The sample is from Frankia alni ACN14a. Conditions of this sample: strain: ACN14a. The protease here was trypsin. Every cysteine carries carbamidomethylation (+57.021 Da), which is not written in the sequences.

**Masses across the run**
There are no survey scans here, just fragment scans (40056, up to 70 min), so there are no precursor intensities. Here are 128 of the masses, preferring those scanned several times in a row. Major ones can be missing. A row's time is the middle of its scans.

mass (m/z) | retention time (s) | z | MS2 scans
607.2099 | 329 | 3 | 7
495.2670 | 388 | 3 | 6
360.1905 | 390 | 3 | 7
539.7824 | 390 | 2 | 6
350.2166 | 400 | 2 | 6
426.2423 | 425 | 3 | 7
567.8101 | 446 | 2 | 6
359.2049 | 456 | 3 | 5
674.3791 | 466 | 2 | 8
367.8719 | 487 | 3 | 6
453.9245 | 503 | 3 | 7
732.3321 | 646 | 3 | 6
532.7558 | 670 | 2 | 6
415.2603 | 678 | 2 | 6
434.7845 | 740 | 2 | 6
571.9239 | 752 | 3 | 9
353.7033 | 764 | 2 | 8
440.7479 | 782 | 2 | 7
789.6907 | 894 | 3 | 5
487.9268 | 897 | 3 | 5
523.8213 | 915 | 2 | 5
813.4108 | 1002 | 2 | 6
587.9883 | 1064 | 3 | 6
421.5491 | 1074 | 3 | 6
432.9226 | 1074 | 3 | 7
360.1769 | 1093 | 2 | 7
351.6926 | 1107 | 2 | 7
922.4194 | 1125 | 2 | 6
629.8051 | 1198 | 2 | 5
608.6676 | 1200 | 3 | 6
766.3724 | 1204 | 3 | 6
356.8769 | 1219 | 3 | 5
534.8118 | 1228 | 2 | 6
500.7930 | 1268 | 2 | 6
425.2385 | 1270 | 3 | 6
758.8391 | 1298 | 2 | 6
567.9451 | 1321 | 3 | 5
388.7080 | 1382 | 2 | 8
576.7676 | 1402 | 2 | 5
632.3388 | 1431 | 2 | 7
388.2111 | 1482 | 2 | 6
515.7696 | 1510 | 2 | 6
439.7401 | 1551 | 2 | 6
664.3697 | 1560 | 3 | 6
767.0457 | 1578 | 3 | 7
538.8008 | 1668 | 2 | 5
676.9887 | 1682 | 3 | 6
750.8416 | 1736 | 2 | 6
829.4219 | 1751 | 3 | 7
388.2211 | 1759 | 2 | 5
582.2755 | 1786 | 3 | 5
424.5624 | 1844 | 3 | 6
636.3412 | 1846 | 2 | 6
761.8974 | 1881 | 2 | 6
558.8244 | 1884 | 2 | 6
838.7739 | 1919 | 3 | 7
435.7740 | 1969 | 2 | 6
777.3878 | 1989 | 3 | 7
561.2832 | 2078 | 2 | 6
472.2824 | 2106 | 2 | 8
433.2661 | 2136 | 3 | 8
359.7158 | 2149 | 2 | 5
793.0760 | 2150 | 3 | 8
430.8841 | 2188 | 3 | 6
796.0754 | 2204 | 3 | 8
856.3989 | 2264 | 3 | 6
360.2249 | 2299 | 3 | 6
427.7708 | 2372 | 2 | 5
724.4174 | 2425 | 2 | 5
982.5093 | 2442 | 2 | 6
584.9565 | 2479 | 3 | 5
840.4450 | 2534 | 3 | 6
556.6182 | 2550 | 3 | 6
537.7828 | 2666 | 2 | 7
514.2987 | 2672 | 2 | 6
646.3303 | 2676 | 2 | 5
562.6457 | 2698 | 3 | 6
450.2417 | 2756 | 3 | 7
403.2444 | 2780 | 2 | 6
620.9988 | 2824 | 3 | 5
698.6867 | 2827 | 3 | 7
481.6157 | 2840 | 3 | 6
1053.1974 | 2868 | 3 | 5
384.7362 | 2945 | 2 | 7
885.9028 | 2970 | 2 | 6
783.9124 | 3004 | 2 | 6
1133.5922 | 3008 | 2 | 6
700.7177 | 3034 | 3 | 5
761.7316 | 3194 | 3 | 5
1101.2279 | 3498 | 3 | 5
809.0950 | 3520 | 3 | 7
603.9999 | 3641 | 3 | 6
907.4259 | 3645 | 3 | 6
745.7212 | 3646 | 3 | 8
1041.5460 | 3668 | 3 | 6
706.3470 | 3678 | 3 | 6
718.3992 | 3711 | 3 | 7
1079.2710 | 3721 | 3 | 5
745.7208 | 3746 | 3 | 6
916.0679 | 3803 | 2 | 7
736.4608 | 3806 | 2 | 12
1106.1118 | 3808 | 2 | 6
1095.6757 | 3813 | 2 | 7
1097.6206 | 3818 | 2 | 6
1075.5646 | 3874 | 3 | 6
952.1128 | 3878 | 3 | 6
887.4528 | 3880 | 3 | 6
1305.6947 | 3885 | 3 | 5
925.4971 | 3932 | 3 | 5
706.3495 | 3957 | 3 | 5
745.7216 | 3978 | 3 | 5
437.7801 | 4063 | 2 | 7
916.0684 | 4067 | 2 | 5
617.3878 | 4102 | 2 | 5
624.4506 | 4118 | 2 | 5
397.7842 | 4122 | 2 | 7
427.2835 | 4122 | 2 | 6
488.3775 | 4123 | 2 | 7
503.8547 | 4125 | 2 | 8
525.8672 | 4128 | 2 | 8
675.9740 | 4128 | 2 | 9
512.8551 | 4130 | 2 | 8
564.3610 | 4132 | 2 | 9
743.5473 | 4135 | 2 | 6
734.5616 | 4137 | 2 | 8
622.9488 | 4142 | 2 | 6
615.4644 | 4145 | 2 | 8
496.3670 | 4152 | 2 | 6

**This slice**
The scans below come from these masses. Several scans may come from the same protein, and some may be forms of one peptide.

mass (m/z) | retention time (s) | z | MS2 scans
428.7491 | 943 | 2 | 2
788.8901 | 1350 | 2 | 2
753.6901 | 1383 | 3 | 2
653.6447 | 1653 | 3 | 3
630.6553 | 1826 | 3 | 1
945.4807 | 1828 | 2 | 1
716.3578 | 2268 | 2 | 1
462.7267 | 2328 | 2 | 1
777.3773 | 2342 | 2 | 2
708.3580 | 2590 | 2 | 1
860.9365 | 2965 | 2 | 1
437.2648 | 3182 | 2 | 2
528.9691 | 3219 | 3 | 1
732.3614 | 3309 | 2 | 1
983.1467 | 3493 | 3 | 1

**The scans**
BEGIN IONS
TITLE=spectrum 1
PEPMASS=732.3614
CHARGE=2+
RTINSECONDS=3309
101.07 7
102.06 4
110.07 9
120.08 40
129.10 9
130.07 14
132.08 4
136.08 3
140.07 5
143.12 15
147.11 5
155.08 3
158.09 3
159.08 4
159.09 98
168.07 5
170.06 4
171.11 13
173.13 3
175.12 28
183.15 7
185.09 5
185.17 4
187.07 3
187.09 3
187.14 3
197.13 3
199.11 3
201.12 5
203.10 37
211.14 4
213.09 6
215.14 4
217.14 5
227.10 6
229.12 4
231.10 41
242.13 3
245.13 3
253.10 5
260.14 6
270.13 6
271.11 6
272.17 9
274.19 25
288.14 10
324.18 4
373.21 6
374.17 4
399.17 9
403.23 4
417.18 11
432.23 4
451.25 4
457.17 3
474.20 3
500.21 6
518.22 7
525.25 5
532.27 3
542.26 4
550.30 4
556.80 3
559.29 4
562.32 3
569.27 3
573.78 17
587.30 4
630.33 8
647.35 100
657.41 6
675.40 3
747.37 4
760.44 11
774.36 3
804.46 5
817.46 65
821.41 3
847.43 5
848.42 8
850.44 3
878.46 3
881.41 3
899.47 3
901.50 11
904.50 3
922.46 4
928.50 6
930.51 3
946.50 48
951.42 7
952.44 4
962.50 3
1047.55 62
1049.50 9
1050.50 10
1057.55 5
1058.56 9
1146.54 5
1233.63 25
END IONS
Explained peaks: 175.12 y1; 274.19 y2; 403.23 y3; 550.30 y4; 647.35 y5; 760.44 y6; 817.46 y7; 946.50 y8; 1047.55 y9; 1233.63 y10; 231.10 b2; 417.18 b3; 518.22 b4; 158.09 y1-NH3; 630.33 y5-NH3; 213.09 b2-H2O; 399.17 b3-H2O; 500.21 b4-H2O; 203.10 a2; 159.08 int. EG-CO; 183.15 int. LP-CO; 187.07 int. EG; 201.12 int. EV-CO; 211.14 int. LP; 217.14 int. PF-CO; 229.12 int. EV; 245.13 int. PF; 260.14 int. WT-CO; 288.14 int. WT; 374.17 int. PFE; 474.20 int. WTEG; 102.06 immonium E; 120.08 immonium F; 159.09 immonium W
ID: TEWTEGLPFEVR [very strong, 99%]
From: 4Fe-4S ferredoxin-type domain-containing protein (FRAAL6636, Q0RBC7)
Another precursor seems to contribute: AVLDVHGWGDLQPELTNLSK/3 at m/z 731.38, with 147.11 y1; 171.11 b2; 562.32 y5; 675.40 y6; 878.46 b8; 901.50 y8; 1050.50 b10

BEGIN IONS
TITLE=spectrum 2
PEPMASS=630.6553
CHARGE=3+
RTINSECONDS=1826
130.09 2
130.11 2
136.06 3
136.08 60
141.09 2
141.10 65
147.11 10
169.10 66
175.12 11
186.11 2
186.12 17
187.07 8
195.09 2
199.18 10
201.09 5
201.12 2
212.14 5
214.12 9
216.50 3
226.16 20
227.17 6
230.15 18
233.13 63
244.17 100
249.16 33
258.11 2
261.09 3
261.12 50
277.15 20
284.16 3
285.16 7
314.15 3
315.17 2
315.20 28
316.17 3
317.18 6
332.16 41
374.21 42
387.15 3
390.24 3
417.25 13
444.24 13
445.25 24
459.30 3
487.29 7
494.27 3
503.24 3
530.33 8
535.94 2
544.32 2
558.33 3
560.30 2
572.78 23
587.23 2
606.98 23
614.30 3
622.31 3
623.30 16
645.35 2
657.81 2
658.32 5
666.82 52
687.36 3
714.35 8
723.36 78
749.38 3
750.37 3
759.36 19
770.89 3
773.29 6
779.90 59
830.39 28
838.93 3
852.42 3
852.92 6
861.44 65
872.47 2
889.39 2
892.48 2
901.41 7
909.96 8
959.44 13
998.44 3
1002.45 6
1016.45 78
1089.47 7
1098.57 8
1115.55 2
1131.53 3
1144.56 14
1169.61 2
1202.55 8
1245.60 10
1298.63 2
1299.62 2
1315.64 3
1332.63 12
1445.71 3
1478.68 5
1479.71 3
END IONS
Explained peaks: 147.11 y1; 244.17 y2; 315.20 y3; 444.24 y4; 759.36 y7; 830.39 y8; 959.44 y9; 1016.45 y10; 1144.56 y11; 572.78 y11++; 1245.60 y12; 623.30 y12++; 1332.63 y13; 666.82 y13++; 1445.71 y14; 723.36 y14++; 779.90 y15++; 861.44 y16++; 909.96 y17++; 606.98 y17+++; 169.10 b2; 332.16 b3; 445.25 b4; 558.33 b5; 130.09 y1-NH3; 226.16 y2-H2O; 998.44 y10-H2O; 614.30 y12-H2O++; 657.81 y13-H2O++; 714.35 y14-H2O++; 770.89 y15-H2O++; 852.42 y16-H2O++; 852.92 y16-NH3++; 314.15 b3-H2O; 622.31 b12-NH3++; 141.10 a2; 417.25 a4; 186.12 int. KG; 187.07 int. GE; 199.18 int. LL-CO; 201.09 int. EA; 201.12 int. LS; 212.14 int. TK-H2O; 227.17 int. LL; 230.15 int. TK; 233.13 int. PY-CO; 249.16 int. YL-CO; 258.11 int. GEA; 261.12 int. PY; 277.15 int. YL; 315.17 int. KGE; 317.18 int. STK; 374.21 int. PYL; 387.15 int. GEAE; 390.24 int. YLL; 136.08 immonium Y
ID: APYLLSTKGEAEGEEAPK [very strong, 99%]
From: 4Fe-4S ferredoxin-type domain-containing protein (FRAAL6636, Q0RBC7)

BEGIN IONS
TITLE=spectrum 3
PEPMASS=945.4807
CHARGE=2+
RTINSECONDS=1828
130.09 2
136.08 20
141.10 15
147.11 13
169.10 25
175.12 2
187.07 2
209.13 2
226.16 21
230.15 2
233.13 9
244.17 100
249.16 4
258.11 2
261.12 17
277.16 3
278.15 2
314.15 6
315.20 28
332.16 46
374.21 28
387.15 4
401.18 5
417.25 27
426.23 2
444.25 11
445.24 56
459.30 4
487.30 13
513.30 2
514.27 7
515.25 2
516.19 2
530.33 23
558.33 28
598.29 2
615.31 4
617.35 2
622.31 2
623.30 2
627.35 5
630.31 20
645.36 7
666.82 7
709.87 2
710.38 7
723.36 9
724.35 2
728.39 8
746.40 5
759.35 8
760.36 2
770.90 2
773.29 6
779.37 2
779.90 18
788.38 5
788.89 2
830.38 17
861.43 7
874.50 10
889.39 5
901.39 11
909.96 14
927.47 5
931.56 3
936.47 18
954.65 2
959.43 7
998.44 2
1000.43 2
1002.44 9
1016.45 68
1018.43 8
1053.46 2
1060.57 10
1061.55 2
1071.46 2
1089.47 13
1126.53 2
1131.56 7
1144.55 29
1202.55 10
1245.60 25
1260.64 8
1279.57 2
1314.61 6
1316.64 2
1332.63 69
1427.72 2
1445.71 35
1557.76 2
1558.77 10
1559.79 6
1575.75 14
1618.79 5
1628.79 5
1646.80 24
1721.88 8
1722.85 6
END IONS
Same neutral mass as scan 2, in a different charge state and at about the same time. The peaks in common include that scan's y12++, y13, y13++, y14, y14++, y15++, y16++ and y17++.
Explained peaks: 147.11 y1; 244.17 y2; 315.20 y3; 444.25 y4; 630.31 y6; 759.35 y7; 830.38 y8; 959.43 y9; 1016.45 y10; 1144.55 y11; 1245.60 y12; 623.30 y12++; 1332.63 y13; 666.82 y13++; 1445.71 y14; 723.36 y14++; 779.90 y15++; 1721.88 y16; 861.43 y16++; 909.96 y17++; 169.10 b2; 332.16 b3; 445.24 b4; 558.33 b5; 645.36 b6; 746.40 b7; 874.50 b8; 1060.57 b10; 1260.64 b12; 1575.75 b15; 788.38 b15++; 1646.80 b16; 130.09 y1-NH3; 226.16 y2-H2O; 426.23 y4-H2O; 998.44 y10-H2O; 1126.53 y11-H2O; 1314.61 y13-H2O; 1427.72 y14-H2O; 770.90 y15-H2O++; 314.15 b3-H2O; 627.35 b6-H2O; 728.39 b7-H2O; 622.31 b12-NH3++; 779.37 b15-H2O++; 1628.79 b16-H2O; 141.10 a2; 417.25 a4; 530.33 a5; 1618.79 a16; 936.47 p-H2O++; 187.07 int. GE; 230.15 int. TK; 233.13 int. PY-CO; 249.16 int. YL-CO; 258.11 int. GEA; 261.12 int. PY; 277.16 int. YL; 374.21 int. PYL; 387.15 int. GEAE; 487.30 int. PYLL; 136.08 immonium Y
ID: APYLLSTKGEAEGEEAPK [very strong, 99%]
From: 4Fe-4S ferredoxin-type domain-containing protein (FRAAL6636, Q0RBC7)

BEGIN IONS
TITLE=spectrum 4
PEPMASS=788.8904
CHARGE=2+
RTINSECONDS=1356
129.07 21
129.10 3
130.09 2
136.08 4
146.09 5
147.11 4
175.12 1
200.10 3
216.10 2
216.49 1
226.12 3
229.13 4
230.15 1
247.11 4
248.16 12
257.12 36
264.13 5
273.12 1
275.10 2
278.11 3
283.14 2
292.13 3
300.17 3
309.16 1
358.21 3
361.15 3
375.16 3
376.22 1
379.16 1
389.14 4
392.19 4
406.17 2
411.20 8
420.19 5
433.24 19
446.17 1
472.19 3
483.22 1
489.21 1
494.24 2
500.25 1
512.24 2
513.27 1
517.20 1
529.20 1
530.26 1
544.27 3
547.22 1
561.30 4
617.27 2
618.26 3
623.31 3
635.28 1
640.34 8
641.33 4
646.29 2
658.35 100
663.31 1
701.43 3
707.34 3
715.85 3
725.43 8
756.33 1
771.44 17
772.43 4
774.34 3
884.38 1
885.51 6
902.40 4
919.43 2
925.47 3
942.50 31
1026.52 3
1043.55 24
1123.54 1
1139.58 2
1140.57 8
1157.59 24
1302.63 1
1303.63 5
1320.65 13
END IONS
Explained peaks: 147.11 y1; 248.16 y2; 376.22 y3; 433.24 y4; 561.30 y5; 658.35 y6; 771.44 y7; 942.50 y9; 1043.55 y10; 1157.59 y11; 1320.65 y12; 129.07 b2; 257.12 b3; 420.19 b4; 635.28 b6; 919.43 b9; 129.10 y1-H2O; 130.09 y1-NH3; 230.15 y2-H2O; 358.21 y3-H2O; 544.27 y5-NH3; 640.34 y6-H2O; 641.33 y6-NH3; 925.47 y9-NH3; 1026.52 y10-NH3; 513.27 y10-H2O++; 1139.58 y11-H2O; 1140.57 y11-NH3; 1303.63 y12-NH3; 715.85 y13-H2O++; 517.20 b5-NH3; 617.27 b6-H2O; 618.26 b6-NH3; 902.40 b9-NH3; 229.13 a3; 392.19 a4; 200.10 int. AQ; 216.10 int. NT; 226.12 int. PQ; 264.13 int. QY-CO; 273.12 int. NTG; 278.11 int. YN; 283.14 int. PQG; 292.13 int. QY; 361.15 int. YNT-H2O; 379.16 int. YNT; 406.17 int. QYN; 411.20 int. PQGQ; 512.24 int. PQGQT; 136.08 immonium Y
ID: GAQYNTGNLPQGQTK [very strong, 99%]
From: 4Fe-4S ferredoxin-type domain-containing protein (FRAAL6636, Q0RBC7)

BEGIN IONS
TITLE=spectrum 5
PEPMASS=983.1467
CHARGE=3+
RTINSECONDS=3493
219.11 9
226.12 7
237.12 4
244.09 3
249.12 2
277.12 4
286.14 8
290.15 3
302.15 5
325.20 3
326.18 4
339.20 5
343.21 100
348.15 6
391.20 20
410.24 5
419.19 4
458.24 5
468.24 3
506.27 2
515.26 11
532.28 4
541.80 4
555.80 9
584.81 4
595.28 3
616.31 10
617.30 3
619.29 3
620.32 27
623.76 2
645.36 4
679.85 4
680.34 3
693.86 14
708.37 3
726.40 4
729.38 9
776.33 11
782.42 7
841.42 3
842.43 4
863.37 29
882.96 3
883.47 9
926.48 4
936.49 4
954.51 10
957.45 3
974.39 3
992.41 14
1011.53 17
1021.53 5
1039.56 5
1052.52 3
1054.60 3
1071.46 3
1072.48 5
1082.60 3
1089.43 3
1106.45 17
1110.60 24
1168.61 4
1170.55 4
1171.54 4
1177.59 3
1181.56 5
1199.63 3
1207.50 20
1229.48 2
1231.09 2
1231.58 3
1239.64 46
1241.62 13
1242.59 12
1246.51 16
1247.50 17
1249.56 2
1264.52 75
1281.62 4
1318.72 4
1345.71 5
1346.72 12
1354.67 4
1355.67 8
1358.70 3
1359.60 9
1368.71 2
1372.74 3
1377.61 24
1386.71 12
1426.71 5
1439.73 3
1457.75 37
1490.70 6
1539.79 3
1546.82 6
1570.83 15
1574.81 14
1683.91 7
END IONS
Explained peaks: 343.21 y3; 458.24 y4; 515.26 y5; 616.31 y6; 776.33 y7; 863.37 y8; 992.41 y9; 1106.45 y10; 1207.50 y11; 1264.52 y12; 1377.61 y13; 1490.70 y14; 219.11 b2; 290.15 b3; 419.19 b4; 532.28 b5; 645.36 b6; 782.42 b7; 883.47 b8; 954.51 b9; 1011.53 b10; 1110.60 b11; 555.80 b11++; 1239.64 b12; 620.32 b12++; 1386.71 b13; 693.86 b13++; 1457.75 b14; 729.38 b14++; 1570.83 b15; 1683.91 b16; 325.20 y3-H2O; 326.18 y3-NH3; 249.12 y5-H2O++; 974.39 y9-H2O; 1089.43 y10-NH3; 1246.51 y12-H2O; 1247.50 y12-NH3; 623.76 y12-H2O++; 1359.60 y13-H2O; 936.49 b9-H2O; 1368.71 b13-H2O; 1439.73 b14-H2O; 391.20 a4; 1082.60 a11; 244.09 int. NE; 277.12 int. EF; 286.14 int. GVE; 348.15 int. FAE
ID: AFAELLHTAGVEFAILGTNESCTGDPAR [very strong, 99%]
From: 4Fe-4S ferredoxin-type domain-containing protein (FRAAL6636, Q0RBC7)
Another precursor seems to contribute: SLPQLAIAVDDDGFLYAR/2 at m/z 982.51, with 726.40 y6; 841.42 y7; 1170.55 y10; 1354.67 y12

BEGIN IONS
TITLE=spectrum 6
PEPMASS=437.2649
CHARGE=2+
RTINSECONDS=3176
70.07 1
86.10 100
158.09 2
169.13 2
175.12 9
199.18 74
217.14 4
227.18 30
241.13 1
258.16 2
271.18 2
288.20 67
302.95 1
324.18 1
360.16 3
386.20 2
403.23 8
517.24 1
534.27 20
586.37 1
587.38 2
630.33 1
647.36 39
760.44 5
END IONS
Explained peaks: 175.12 y1; 288.20 y2; 403.23 y3; 534.27 y4; 647.36 y5; 324.18 y5++; 760.44 y6; 227.18 b2; 158.09 y1-NH3; 271.18 y2-NH3; 386.20 y3-NH3; 517.24 y4-NH3; 630.33 y5-NH3; 199.18 a2; 360.16 int. IMD; 86.10 immonium L/I
ID: LLIMDLR [very strong, 99%]
From: 4Fe-4S ferredoxin-type domain-containing protein (FRAAL6636, Q0RBC7)

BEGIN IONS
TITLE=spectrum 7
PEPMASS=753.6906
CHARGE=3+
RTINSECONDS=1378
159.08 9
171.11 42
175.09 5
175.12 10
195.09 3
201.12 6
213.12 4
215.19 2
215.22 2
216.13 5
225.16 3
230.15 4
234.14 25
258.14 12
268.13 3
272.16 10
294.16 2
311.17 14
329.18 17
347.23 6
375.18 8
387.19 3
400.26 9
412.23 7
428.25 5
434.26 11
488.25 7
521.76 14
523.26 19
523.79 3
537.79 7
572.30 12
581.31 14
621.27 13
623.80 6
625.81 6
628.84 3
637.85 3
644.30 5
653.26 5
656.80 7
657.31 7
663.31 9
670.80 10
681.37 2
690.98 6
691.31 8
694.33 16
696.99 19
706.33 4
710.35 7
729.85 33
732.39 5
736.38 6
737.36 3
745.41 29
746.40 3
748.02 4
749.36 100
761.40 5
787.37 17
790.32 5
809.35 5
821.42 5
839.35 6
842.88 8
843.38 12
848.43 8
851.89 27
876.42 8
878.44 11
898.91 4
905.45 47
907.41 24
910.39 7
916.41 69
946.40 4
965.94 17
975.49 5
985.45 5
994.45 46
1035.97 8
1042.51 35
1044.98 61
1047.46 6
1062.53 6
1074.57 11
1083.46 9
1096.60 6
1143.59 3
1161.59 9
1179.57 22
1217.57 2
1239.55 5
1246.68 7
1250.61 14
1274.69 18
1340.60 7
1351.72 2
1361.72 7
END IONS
Explained peaks: 175.12 y1; 523.26 y5; 749.36 y7; 375.18 y7++; 848.43 y8; 905.45 y9; 1042.51 y10; 521.76 y10++; 1179.57 y11; 1250.61 y12; 625.81 y12++; 694.33 y13++; 729.85 y14++; 787.37 y15++; 851.89 y16++; 916.41 y17++; 965.94 y18++; 994.45 y19++; 663.31 y19+++; 1044.98 y20++; 696.99 y20+++; 171.11 b2; 272.16 b3; 329.18 b4; 428.25 b5; 706.33 b14++; 842.88 y16-H2O++; 843.38 y16-NH3++; 907.41 y17-H2O++; 985.45 y19-H2O++; 1035.97 y20-H2O++; 311.17 b4-H2O; 400.26 a5; 748.02 p-NH3+++; 159.08 int. TG; 195.09 int. HG; 201.12 int. VT; 258.14 int. VTG; 294.16 int. HGV; 387.19 int. TGVE
ID: AVTGVEEDAHAHHGVPESGFGR [very strong, 99%]
From: 4Fe-4S ferredoxin-type domain-containing protein (FRAAL6636, Q0RBC7)
Another precursor seems to contribute: RPGTPPAGSGPVSLSK/2 at m/z 754.42, with 234.14 y2; 347.23 y3; 412.23 b4; 434.26 y4; 878.44 b10; 975.49 b11; 1074.57 b12; 1096.60 y12; 1274.69 b14; 1351.72 y15; 1361.72 b15

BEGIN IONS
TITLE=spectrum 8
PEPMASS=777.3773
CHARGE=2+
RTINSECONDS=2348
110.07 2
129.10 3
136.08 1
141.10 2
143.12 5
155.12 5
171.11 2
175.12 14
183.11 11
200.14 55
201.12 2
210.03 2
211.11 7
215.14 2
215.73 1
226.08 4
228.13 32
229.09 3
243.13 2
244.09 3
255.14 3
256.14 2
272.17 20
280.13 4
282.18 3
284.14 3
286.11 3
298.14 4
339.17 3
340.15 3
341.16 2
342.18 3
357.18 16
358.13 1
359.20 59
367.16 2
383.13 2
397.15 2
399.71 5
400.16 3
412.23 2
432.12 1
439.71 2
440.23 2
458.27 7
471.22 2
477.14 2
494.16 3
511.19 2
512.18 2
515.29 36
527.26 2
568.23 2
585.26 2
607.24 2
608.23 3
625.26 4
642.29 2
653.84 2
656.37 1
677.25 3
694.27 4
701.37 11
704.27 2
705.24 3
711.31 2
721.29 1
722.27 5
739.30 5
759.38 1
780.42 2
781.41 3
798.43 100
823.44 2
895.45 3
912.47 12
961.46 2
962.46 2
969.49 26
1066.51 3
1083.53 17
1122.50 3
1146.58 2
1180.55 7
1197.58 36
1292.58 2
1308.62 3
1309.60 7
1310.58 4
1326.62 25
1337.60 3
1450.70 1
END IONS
Explained peaks: 175.12 y1; 272.17 y2; 359.20 y3; 458.27 y4; 515.29 y5; 701.37 y6; 798.43 y7; 399.71 y7++; 912.47 y8; 969.49 y9; 1083.53 y10; 1197.58 y11; 1326.62 y12; 228.13 b2; 357.18 b3; 471.22 b4; 585.26 b5; 642.29 b6; 255.14 y2-NH3; 342.18 y3-NH3; 780.42 y7-H2O; 895.45 y8-NH3; 1066.51 y10-NH3; 1180.55 y11-NH3; 1308.62 y12-H2O; 1309.60 y12-NH3; 211.11 b2-NH3; 339.17 b3-H2O; 340.15 b3-NH3; 568.23 b5-NH3; 625.26 b6-NH3; 739.30 b7-NH3; 200.14 a2; 215.14 int. LE-CO; 226.08 int. EN-H2O; 229.09 int. NN; 243.13 int. LE; 244.09 int. EN; 256.14 int. PW-CO; 284.14 int. PW; 286.11 int. NNG; 341.16 int. PWG; 358.13 int. ENN; 400.16 int. NNGN; 440.23 int. PWGV; 527.26 int. PWGVS
ID: NLENNGNPWGVSPR [very strong, 99%]
From: 4Fe-4S ferredoxin-type domain-containing protein (FRAAL6636, Q0RBC7)

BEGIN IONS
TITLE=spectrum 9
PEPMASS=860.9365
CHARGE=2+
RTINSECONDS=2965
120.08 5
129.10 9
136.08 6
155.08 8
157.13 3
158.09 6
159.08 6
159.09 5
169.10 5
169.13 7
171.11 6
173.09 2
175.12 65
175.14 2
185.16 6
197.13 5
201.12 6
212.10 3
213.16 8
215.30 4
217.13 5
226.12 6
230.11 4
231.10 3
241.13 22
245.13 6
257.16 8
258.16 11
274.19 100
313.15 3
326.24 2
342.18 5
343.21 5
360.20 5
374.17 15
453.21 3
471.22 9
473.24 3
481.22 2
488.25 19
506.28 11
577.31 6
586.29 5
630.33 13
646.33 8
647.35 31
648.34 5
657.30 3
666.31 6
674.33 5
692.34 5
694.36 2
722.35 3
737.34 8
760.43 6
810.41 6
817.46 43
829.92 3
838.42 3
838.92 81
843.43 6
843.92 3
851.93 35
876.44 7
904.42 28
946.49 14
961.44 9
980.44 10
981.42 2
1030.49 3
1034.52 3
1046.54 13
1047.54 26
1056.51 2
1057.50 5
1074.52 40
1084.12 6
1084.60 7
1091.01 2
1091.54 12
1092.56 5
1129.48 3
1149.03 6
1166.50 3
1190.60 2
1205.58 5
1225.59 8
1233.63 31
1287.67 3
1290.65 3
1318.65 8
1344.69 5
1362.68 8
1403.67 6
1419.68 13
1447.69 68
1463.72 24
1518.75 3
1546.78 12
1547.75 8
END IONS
Relative to scan 1, the neutral mass is about 257.15 Da heavier. Recurring here: that scan's y1, y2, y5, y6, y7, y8, y9 and y10. Shifted by that mass: that scan's b2 to 488.25 (b4 here), b3 to 674.33 (b5 here).
Explained peaks: 175.12 y1; 274.19 y2; 647.35 y5; 760.43 y6; 817.46 y7; 946.49 y8; 1047.54 y9; 1233.63 y10; 1362.68 y11; 1463.72 y12; 810.41 y13++; 258.16 b2; 488.25 b4; 674.33 b5; 904.42 b7; 961.44 b8; 481.22 b8++; 1074.52 b9; 586.29 b10++; 1318.65 b11; 1447.69 b12; 1546.78 b13; 158.09 y1-NH3; 257.16 y2-NH3; 630.33 y5-NH3; 241.13 b2-NH3; 342.18 b3-NH3; 471.22 b4-NH3; 657.30 b5-NH3; 1056.51 b9-H2O; 1057.50 b9-NH3; 646.33 a5; 1290.65 a11; 1518.75 a13; 851.93 p-H2O++; 171.11 int. GL; 217.13 int. PF-CO; 231.10 int. TE; 245.13 int. PF; 374.17 int. PFE; 473.24 int. PFEV; 120.08 immonium F; 159.09 immonium W
ID: TRTEWTEGLPFEVR [very strong, 99%]
From: 4Fe-4S ferredoxin-type domain-containing protein (FRAAL6636, Q0RBC7)

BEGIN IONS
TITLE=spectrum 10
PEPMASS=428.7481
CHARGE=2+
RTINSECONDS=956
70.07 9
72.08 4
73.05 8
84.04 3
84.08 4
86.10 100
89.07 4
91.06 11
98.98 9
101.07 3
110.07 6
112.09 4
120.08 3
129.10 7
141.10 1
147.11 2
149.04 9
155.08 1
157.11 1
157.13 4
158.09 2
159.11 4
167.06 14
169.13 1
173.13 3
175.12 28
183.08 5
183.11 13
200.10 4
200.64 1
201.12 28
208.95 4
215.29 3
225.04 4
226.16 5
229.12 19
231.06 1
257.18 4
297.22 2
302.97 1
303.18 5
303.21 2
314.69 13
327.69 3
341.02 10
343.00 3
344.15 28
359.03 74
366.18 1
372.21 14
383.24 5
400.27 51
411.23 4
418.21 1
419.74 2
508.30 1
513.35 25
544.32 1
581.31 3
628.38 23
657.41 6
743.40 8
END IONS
Explained peaks: 175.12 y1; 303.21 y2; 400.27 y3; 513.35 y4; 257.18 y4++; 628.38 y5; 314.69 y5++; 743.40 y6; 372.21 y6++; 229.12 b2; 344.15 b3; 157.11 y1-H2O; 158.09 y1-NH3; 383.24 y3-NH3; 201.12 a2; 419.74 p-H2O++; 226.16 int. PK; 231.06 int. DD; 70.07 immonium P; 84.08 immonium K-NH3; 86.10 immonium L/I; 112.09 immonium R-NH3
ID: LDDLPKR [very strong, 99%]
From: 4Fe-4S ferredoxin-type domain-containing protein (FRAAL6636, Q0RBC7)

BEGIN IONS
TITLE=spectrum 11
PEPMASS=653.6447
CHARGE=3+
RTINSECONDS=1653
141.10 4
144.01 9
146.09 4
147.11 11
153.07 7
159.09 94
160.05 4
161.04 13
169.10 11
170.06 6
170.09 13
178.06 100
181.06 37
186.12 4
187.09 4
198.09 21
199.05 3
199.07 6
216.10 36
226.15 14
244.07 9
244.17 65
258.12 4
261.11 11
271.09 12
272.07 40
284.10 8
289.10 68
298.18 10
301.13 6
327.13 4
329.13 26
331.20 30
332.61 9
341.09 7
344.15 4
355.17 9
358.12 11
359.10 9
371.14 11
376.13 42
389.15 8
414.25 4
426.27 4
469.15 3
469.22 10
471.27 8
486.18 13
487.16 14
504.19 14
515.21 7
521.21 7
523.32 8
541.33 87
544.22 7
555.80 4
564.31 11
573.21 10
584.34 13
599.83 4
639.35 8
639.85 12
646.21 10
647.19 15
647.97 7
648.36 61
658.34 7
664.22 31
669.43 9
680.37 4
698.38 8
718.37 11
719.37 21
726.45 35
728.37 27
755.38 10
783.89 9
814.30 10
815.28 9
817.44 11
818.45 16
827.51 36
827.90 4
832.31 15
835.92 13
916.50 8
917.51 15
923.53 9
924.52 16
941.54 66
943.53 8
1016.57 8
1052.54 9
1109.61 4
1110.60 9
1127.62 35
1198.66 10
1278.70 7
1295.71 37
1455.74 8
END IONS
Explained peaks: 147.11 y1; 244.17 y2; 331.20 y3; 541.33 y5; 669.43 y6; 726.45 y7; 827.51 y8; 414.25 y8++; 941.54 y9; 471.27 y9++; 1127.62 y10; 564.31 y10++; 1198.66 y11; 599.83 y11++; 1295.71 y12; 648.36 y12++; 1455.74 y13; 728.37 y13++; 835.92 y15++; 289.10 b2; 376.13 b3; 504.19 b4; 664.22 b5; 832.31 b7; 226.15 y2-H2O; 426.27 y4-H2O; 523.32 y5-H2O; 923.53 y9-H2O; 924.52 y9-NH3; 1109.61 y10-H2O; 1110.60 y10-NH3; 555.80 y10-NH3++; 639.35 y12-H2O++; 639.85 y12-NH3++; 719.37 y13-H2O++; 783.89 y14-NH3++; 271.09 b2-H2O; 272.07 b2-NH3; 358.12 b3-H2O; 359.10 b3-NH3; 486.18 b4-H2O; 487.16 b4-NH3; 646.21 b5-H2O; 647.19 b5-NH3; 814.30 b7-H2O; 815.28 b7-NH3; 647.97 p-NH3+++; 141.10 int. PA-CO; 169.10 int. PA; 186.12 int. GK; 198.09 int. QS-H2O; 216.10 int. QS; 258.12 int. AW; 298.18 int. PLS; 301.13 int. WN; 329.13 int. CPA; 344.15 int. QSQ; 355.17 int. PAW; 469.22 int. PAWN; 515.21 int. CPAW; 159.09 immonium W
ID: CQSQCPAWNTGKPLSPK [very strong, 99%]
From: 4Fe-4S ferredoxin-type domain-containing protein (FRAAL6636, Q0RBC7)

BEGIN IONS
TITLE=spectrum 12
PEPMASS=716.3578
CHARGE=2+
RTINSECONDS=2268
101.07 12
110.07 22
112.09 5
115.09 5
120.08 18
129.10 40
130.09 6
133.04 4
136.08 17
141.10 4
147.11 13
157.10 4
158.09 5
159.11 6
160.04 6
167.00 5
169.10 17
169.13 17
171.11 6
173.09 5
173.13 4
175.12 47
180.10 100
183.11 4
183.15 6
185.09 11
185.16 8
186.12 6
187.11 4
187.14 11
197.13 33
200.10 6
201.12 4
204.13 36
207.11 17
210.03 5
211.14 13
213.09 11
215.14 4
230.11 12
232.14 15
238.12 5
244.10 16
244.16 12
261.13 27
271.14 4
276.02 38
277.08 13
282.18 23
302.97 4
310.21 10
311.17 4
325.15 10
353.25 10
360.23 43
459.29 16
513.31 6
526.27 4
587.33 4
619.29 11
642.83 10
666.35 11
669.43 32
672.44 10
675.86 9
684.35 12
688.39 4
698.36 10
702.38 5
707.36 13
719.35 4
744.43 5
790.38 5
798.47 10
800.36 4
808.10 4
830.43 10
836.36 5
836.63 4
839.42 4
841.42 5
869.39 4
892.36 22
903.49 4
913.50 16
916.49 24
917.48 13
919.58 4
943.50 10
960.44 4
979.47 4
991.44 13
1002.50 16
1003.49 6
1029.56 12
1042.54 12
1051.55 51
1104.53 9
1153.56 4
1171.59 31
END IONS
Explained peaks: 147.11 y1; 204.13 y2; 360.23 y4; 459.29 y5; 669.43 y7; 798.47 y8; 913.50 y9; 1042.54 y10; 1171.59 y11; 261.13 b2; 129.10 y1-H2O; 130.09 y1-NH3; 186.12 y2-H2O; 187.11 y2-NH3; 1153.56 y11-H2O; 197.13 b2-CH4SO; 684.35 p-CH4SO++; 310.21 int. PLV
ID: LM[Oxidation]EEDEPLVGVGK [very strong, 99%]
From: 4Fe-4S ferredoxin-type domain-containing protein (FRAAL6636, Q0RBC7)

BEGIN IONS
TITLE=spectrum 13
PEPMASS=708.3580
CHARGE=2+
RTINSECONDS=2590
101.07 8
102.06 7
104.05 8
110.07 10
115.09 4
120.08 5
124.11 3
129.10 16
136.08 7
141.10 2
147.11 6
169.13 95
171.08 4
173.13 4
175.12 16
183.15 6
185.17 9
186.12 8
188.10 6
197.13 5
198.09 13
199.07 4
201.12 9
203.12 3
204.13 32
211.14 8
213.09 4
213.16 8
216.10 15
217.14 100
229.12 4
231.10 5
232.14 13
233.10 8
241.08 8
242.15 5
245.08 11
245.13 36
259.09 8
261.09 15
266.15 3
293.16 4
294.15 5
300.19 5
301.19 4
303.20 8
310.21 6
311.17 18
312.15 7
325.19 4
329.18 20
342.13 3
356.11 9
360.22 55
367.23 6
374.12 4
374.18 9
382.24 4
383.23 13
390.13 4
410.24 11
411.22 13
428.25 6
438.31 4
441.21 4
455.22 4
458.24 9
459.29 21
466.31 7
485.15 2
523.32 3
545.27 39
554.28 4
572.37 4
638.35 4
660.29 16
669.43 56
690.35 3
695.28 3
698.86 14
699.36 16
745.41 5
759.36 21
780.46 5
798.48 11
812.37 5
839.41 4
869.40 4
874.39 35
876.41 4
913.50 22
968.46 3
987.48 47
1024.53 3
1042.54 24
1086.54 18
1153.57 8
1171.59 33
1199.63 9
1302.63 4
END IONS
Compared with scan 12, this peptide measures about 16.00 Da lighter. Recurring here: scan 12's y2, y4, y5, y7, y8, y9, y10 and y11. Shifted by that mass: that scan's b2 to 245.13.
Explained peaks: 147.11 y1; 204.13 y2; 303.20 y3; 360.22 y4; 459.29 y5; 572.37 y6; 669.43 y7; 798.48 y8; 913.50 y9; 1042.54 y10; 1171.59 y11; 1302.63 y12; 245.13 b2; 374.18 b3; 129.10 y1-H2O; 186.12 y2-H2O; 780.46 y8-H2O; 1024.53 y10-H2O; 1153.57 y11-H2O; 217.14 a2; 310.21 int. PLV; 342.13 int. DEP; 356.11 int. EED-H2O; 367.23 int. PLVG; 374.12 int. EED; 390.13 int. MEE; 466.31 int. PLVGV; 523.32 int. PLVGVG; 102.06 immonium E; 104.05 immonium M
ID: LMEEDEPLVGVGK [very strong, 99%]
From: 4Fe-4S ferredoxin-type domain-containing protein (FRAAL6636, Q0RBC7)
Another precursor seems to contribute: QSLVLDVDSPEGR/2 at m/z 707.86, with 175.12 y1; 216.10 b2; 232.14 y2; 329.18 b3; 428.25 b4; 458.24 y4; 545.27 y5; 660.29 y6; 759.36 y7; 874.39 y8; 987.48 y9; 1086.54 y10; 1199.63 y11

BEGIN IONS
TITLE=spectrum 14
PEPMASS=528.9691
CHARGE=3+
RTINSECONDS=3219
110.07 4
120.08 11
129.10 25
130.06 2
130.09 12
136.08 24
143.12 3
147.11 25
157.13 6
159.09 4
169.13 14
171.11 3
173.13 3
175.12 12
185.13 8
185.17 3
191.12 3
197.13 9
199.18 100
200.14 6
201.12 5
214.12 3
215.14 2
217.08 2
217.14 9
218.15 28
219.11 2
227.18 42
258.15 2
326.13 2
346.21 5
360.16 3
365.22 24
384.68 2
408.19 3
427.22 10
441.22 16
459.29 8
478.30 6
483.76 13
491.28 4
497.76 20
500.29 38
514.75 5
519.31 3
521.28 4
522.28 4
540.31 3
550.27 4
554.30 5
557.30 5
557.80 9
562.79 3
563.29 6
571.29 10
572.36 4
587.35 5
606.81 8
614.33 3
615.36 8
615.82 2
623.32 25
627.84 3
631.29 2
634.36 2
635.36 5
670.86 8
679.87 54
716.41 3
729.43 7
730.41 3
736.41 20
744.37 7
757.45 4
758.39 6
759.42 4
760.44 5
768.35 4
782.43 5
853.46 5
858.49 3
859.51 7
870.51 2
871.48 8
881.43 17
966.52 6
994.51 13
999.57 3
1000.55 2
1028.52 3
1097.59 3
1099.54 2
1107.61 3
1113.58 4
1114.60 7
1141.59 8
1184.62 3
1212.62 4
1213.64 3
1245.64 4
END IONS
Relative to scan 6, this peptide measures about 711.37 Da heavier. Recurring here: scan 6's b2. Moved by the same mass, divided by the ion's charge: that scan's y2 to 999.57 (y8 here), y3 to 1114.60 (y9 here), y4 to 1245.64 (y10 here), y5++ to 679.87 (y11++ here).
Explained peaks: 147.11 y1; 218.15 y2; 365.22 y3; 478.30 y4; 615.36 y5; 999.57 y8; 500.29 y8++; 1114.60 y9; 557.80 y9++; 1245.64 y10; 623.32 y10++; 679.87 y11++; 736.41 y12++; 227.18 b2; 1107.61 b9; 554.30 b9++; 129.10 y1-H2O; 130.09 y1-NH3; 200.14 y2-H2O; 201.12 y2-NH3; 491.28 y8-H2O++; 670.86 y11-H2O++; 199.18 a2; 191.12 int. FA-CO; 219.11 int. FA; 360.16 int. IMD; 522.28 int. LRDH; 110.07 immonium H; 120.08 immonium F
ID: LLIMDLRDHLFAK [very strong, 99%]
From: 4Fe-4S ferredoxin-type domain-containing protein (FRAAL6636, Q0RBC7)

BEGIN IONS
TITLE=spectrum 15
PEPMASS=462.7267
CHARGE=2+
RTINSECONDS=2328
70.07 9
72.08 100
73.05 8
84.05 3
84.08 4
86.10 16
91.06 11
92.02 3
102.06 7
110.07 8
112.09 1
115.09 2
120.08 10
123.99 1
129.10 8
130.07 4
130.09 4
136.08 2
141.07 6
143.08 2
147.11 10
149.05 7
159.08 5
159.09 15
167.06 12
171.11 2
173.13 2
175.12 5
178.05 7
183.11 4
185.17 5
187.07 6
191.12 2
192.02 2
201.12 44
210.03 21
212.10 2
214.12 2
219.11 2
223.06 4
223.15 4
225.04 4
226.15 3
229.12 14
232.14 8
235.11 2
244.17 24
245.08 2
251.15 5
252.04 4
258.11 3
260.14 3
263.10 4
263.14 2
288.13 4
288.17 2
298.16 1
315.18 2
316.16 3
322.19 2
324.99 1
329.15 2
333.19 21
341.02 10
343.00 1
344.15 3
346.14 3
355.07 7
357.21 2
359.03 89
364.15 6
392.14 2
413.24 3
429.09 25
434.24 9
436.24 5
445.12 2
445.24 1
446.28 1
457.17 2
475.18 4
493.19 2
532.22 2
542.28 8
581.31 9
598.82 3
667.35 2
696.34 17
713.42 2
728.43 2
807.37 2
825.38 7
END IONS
Explained peaks: 147.11 y1; 333.19 y2; 434.24 y3; 581.31 y4; 696.34 y5; 825.38 y6; 229.12 b2; 344.15 b3; 129.10 y1-H2O; 130.09 y1-NH3; 315.18 y2-H2O; 316.16 y2-NH3; 807.37 y6-H2O; 201.12 a2; 346.14 int. DFT-H2O; 364.15 int. DFT; 392.14 int. EDF; 493.19 int. EDFT; 72.08 immonium V; 84.05 immonium E-H2O; 84.08 immonium K-NH3; 102.06 immonium E; 120.08 immonium F; 159.09 immonium W
ID: VEDFTWK [very strong, 99%]
From: 4Fe-4S ferredoxin-type domain-containing protein (FRAAL6636, Q0RBC7)

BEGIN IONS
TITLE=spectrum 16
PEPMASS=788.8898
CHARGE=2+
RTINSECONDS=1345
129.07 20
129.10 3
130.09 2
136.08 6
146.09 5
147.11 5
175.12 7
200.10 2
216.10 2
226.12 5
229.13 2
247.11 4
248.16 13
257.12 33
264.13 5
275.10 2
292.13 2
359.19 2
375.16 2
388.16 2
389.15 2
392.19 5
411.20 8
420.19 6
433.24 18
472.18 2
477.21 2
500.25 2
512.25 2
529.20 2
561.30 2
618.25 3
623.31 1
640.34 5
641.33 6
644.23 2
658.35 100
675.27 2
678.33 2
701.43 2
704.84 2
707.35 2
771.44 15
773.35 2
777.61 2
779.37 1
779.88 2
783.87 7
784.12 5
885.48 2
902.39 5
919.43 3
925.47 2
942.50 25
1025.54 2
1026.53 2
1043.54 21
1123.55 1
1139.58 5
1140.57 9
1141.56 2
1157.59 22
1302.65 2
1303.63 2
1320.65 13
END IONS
Same precursor as scan 4 and at about the same time. The peaks in common include scan 4's y4, y5, y6, y7, y9, y10, y11 and y12.
Explained peaks: 147.11 y1; 248.16 y2; 433.24 y4; 561.30 y5; 658.35 y6; 771.44 y7; 885.48 y8; 942.50 y9; 1043.54 y10; 1157.59 y11; 1320.65 y12; 129.07 b2; 257.12 b3; 420.19 b4; 919.43 b9; 129.10 y1-H2O; 130.09 y1-NH3; 359.19 y3-NH3; 640.34 y6-H2O; 641.33 y6-NH3; 925.47 y9-NH3; 1025.54 y10-H2O; 1026.53 y10-NH3; 1139.58 y11-H2O; 1140.57 y11-NH3; 1302.65 y12-H2O; 1303.63 y12-NH3; 618.25 b6-NH3; 675.27 b7-NH3; 902.39 b9-NH3; 229.13 a3; 392.19 a4; 779.88 p-H2O++; 200.10 int. AQ; 216.10 int. NT; 226.12 int. PQ; 264.13 int. QY-CO; 292.13 int. QY; 411.20 int. PQGQ; 477.21 int. AQYN; 512.25 int. PQGQT; 136.08 immonium Y
ID: GAQYNTGNLPQGQTK [very strong, 99%]
From: 4Fe-4S ferredoxin-type domain-containing protein (FRAAL6636, Q0RBC7)

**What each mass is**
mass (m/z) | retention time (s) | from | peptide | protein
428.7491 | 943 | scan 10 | LDDLPKR | 4Fe-4S ferredoxin-type domain-containing protein (Q0RBC7)
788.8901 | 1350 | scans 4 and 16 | GAQYNTGNLPQGQTK | 4Fe-4S ferredoxin-type domain-containing protein (Q0RBC7)
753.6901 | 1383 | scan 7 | AVTGVEEDAHAHHGVPESGFGR | 4Fe-4S ferredoxin-type domain-containing protein (Q0RBC7)
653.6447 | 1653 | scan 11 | CQSQCPAWNTGKPLSPK | 4Fe-4S ferredoxin-type domain-containing protein (Q0RBC7)
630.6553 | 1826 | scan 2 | APYLLSTKGEAEGEEAPK | 4Fe-4S ferredoxin-type domain-containing protein (Q0RBC7)
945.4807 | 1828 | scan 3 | APYLLSTKGEAEGEEAPK | 4Fe-4S ferredoxin-type domain-containing protein (Q0RBC7)
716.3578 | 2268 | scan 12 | LM[Oxidation]EEDEPLVGVGK | 4Fe-4S ferredoxin-type domain-containing protein (Q0RBC7)
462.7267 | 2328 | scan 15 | VEDFTWK | 4Fe-4S ferredoxin-type domain-containing protein (Q0RBC7)
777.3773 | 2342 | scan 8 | NLENNGNPWGVSPR | 4Fe-4S ferredoxin-type domain-containing protein (Q0RBC7)
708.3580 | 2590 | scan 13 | LMEEDEPLVGVGK | 4Fe-4S ferredoxin-type domain-containing protein (Q0RBC7)
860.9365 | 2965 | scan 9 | TRTEWTEGLPFEVR | 4Fe-4S ferredoxin-type domain-containing protein (Q0RBC7)
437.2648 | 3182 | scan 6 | LLIMDLR | 4Fe-4S ferredoxin-type domain-containing protein (Q0RBC7)
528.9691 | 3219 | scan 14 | LLIMDLRDHLFAK | 4Fe-4S ferredoxin-type domain-containing protein (Q0RBC7)
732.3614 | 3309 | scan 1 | TEWTEGLPFEVR | 4Fe-4S ferredoxin-type domain-containing protein (Q0RBC7)
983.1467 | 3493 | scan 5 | AFAELLHTAGVEFAILGTNESCTGDPAR | 4Fe-4S ferredoxin-type domain-containing protein (Q0RBC7)

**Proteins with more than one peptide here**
- Scans 1, 2, 3, 4, 5, 6, 7, 8, 9, 10, 11, 12, 13, 14, 15 and 16: 13 peptides of 4Fe-4S ferredoxin-type domain-containing protein (FRAAL6636, Q0RBC7). These scans cover residues 38-44, 168-182, 260-279, 293-362, 437-464 and 498-525 of its 733 residues.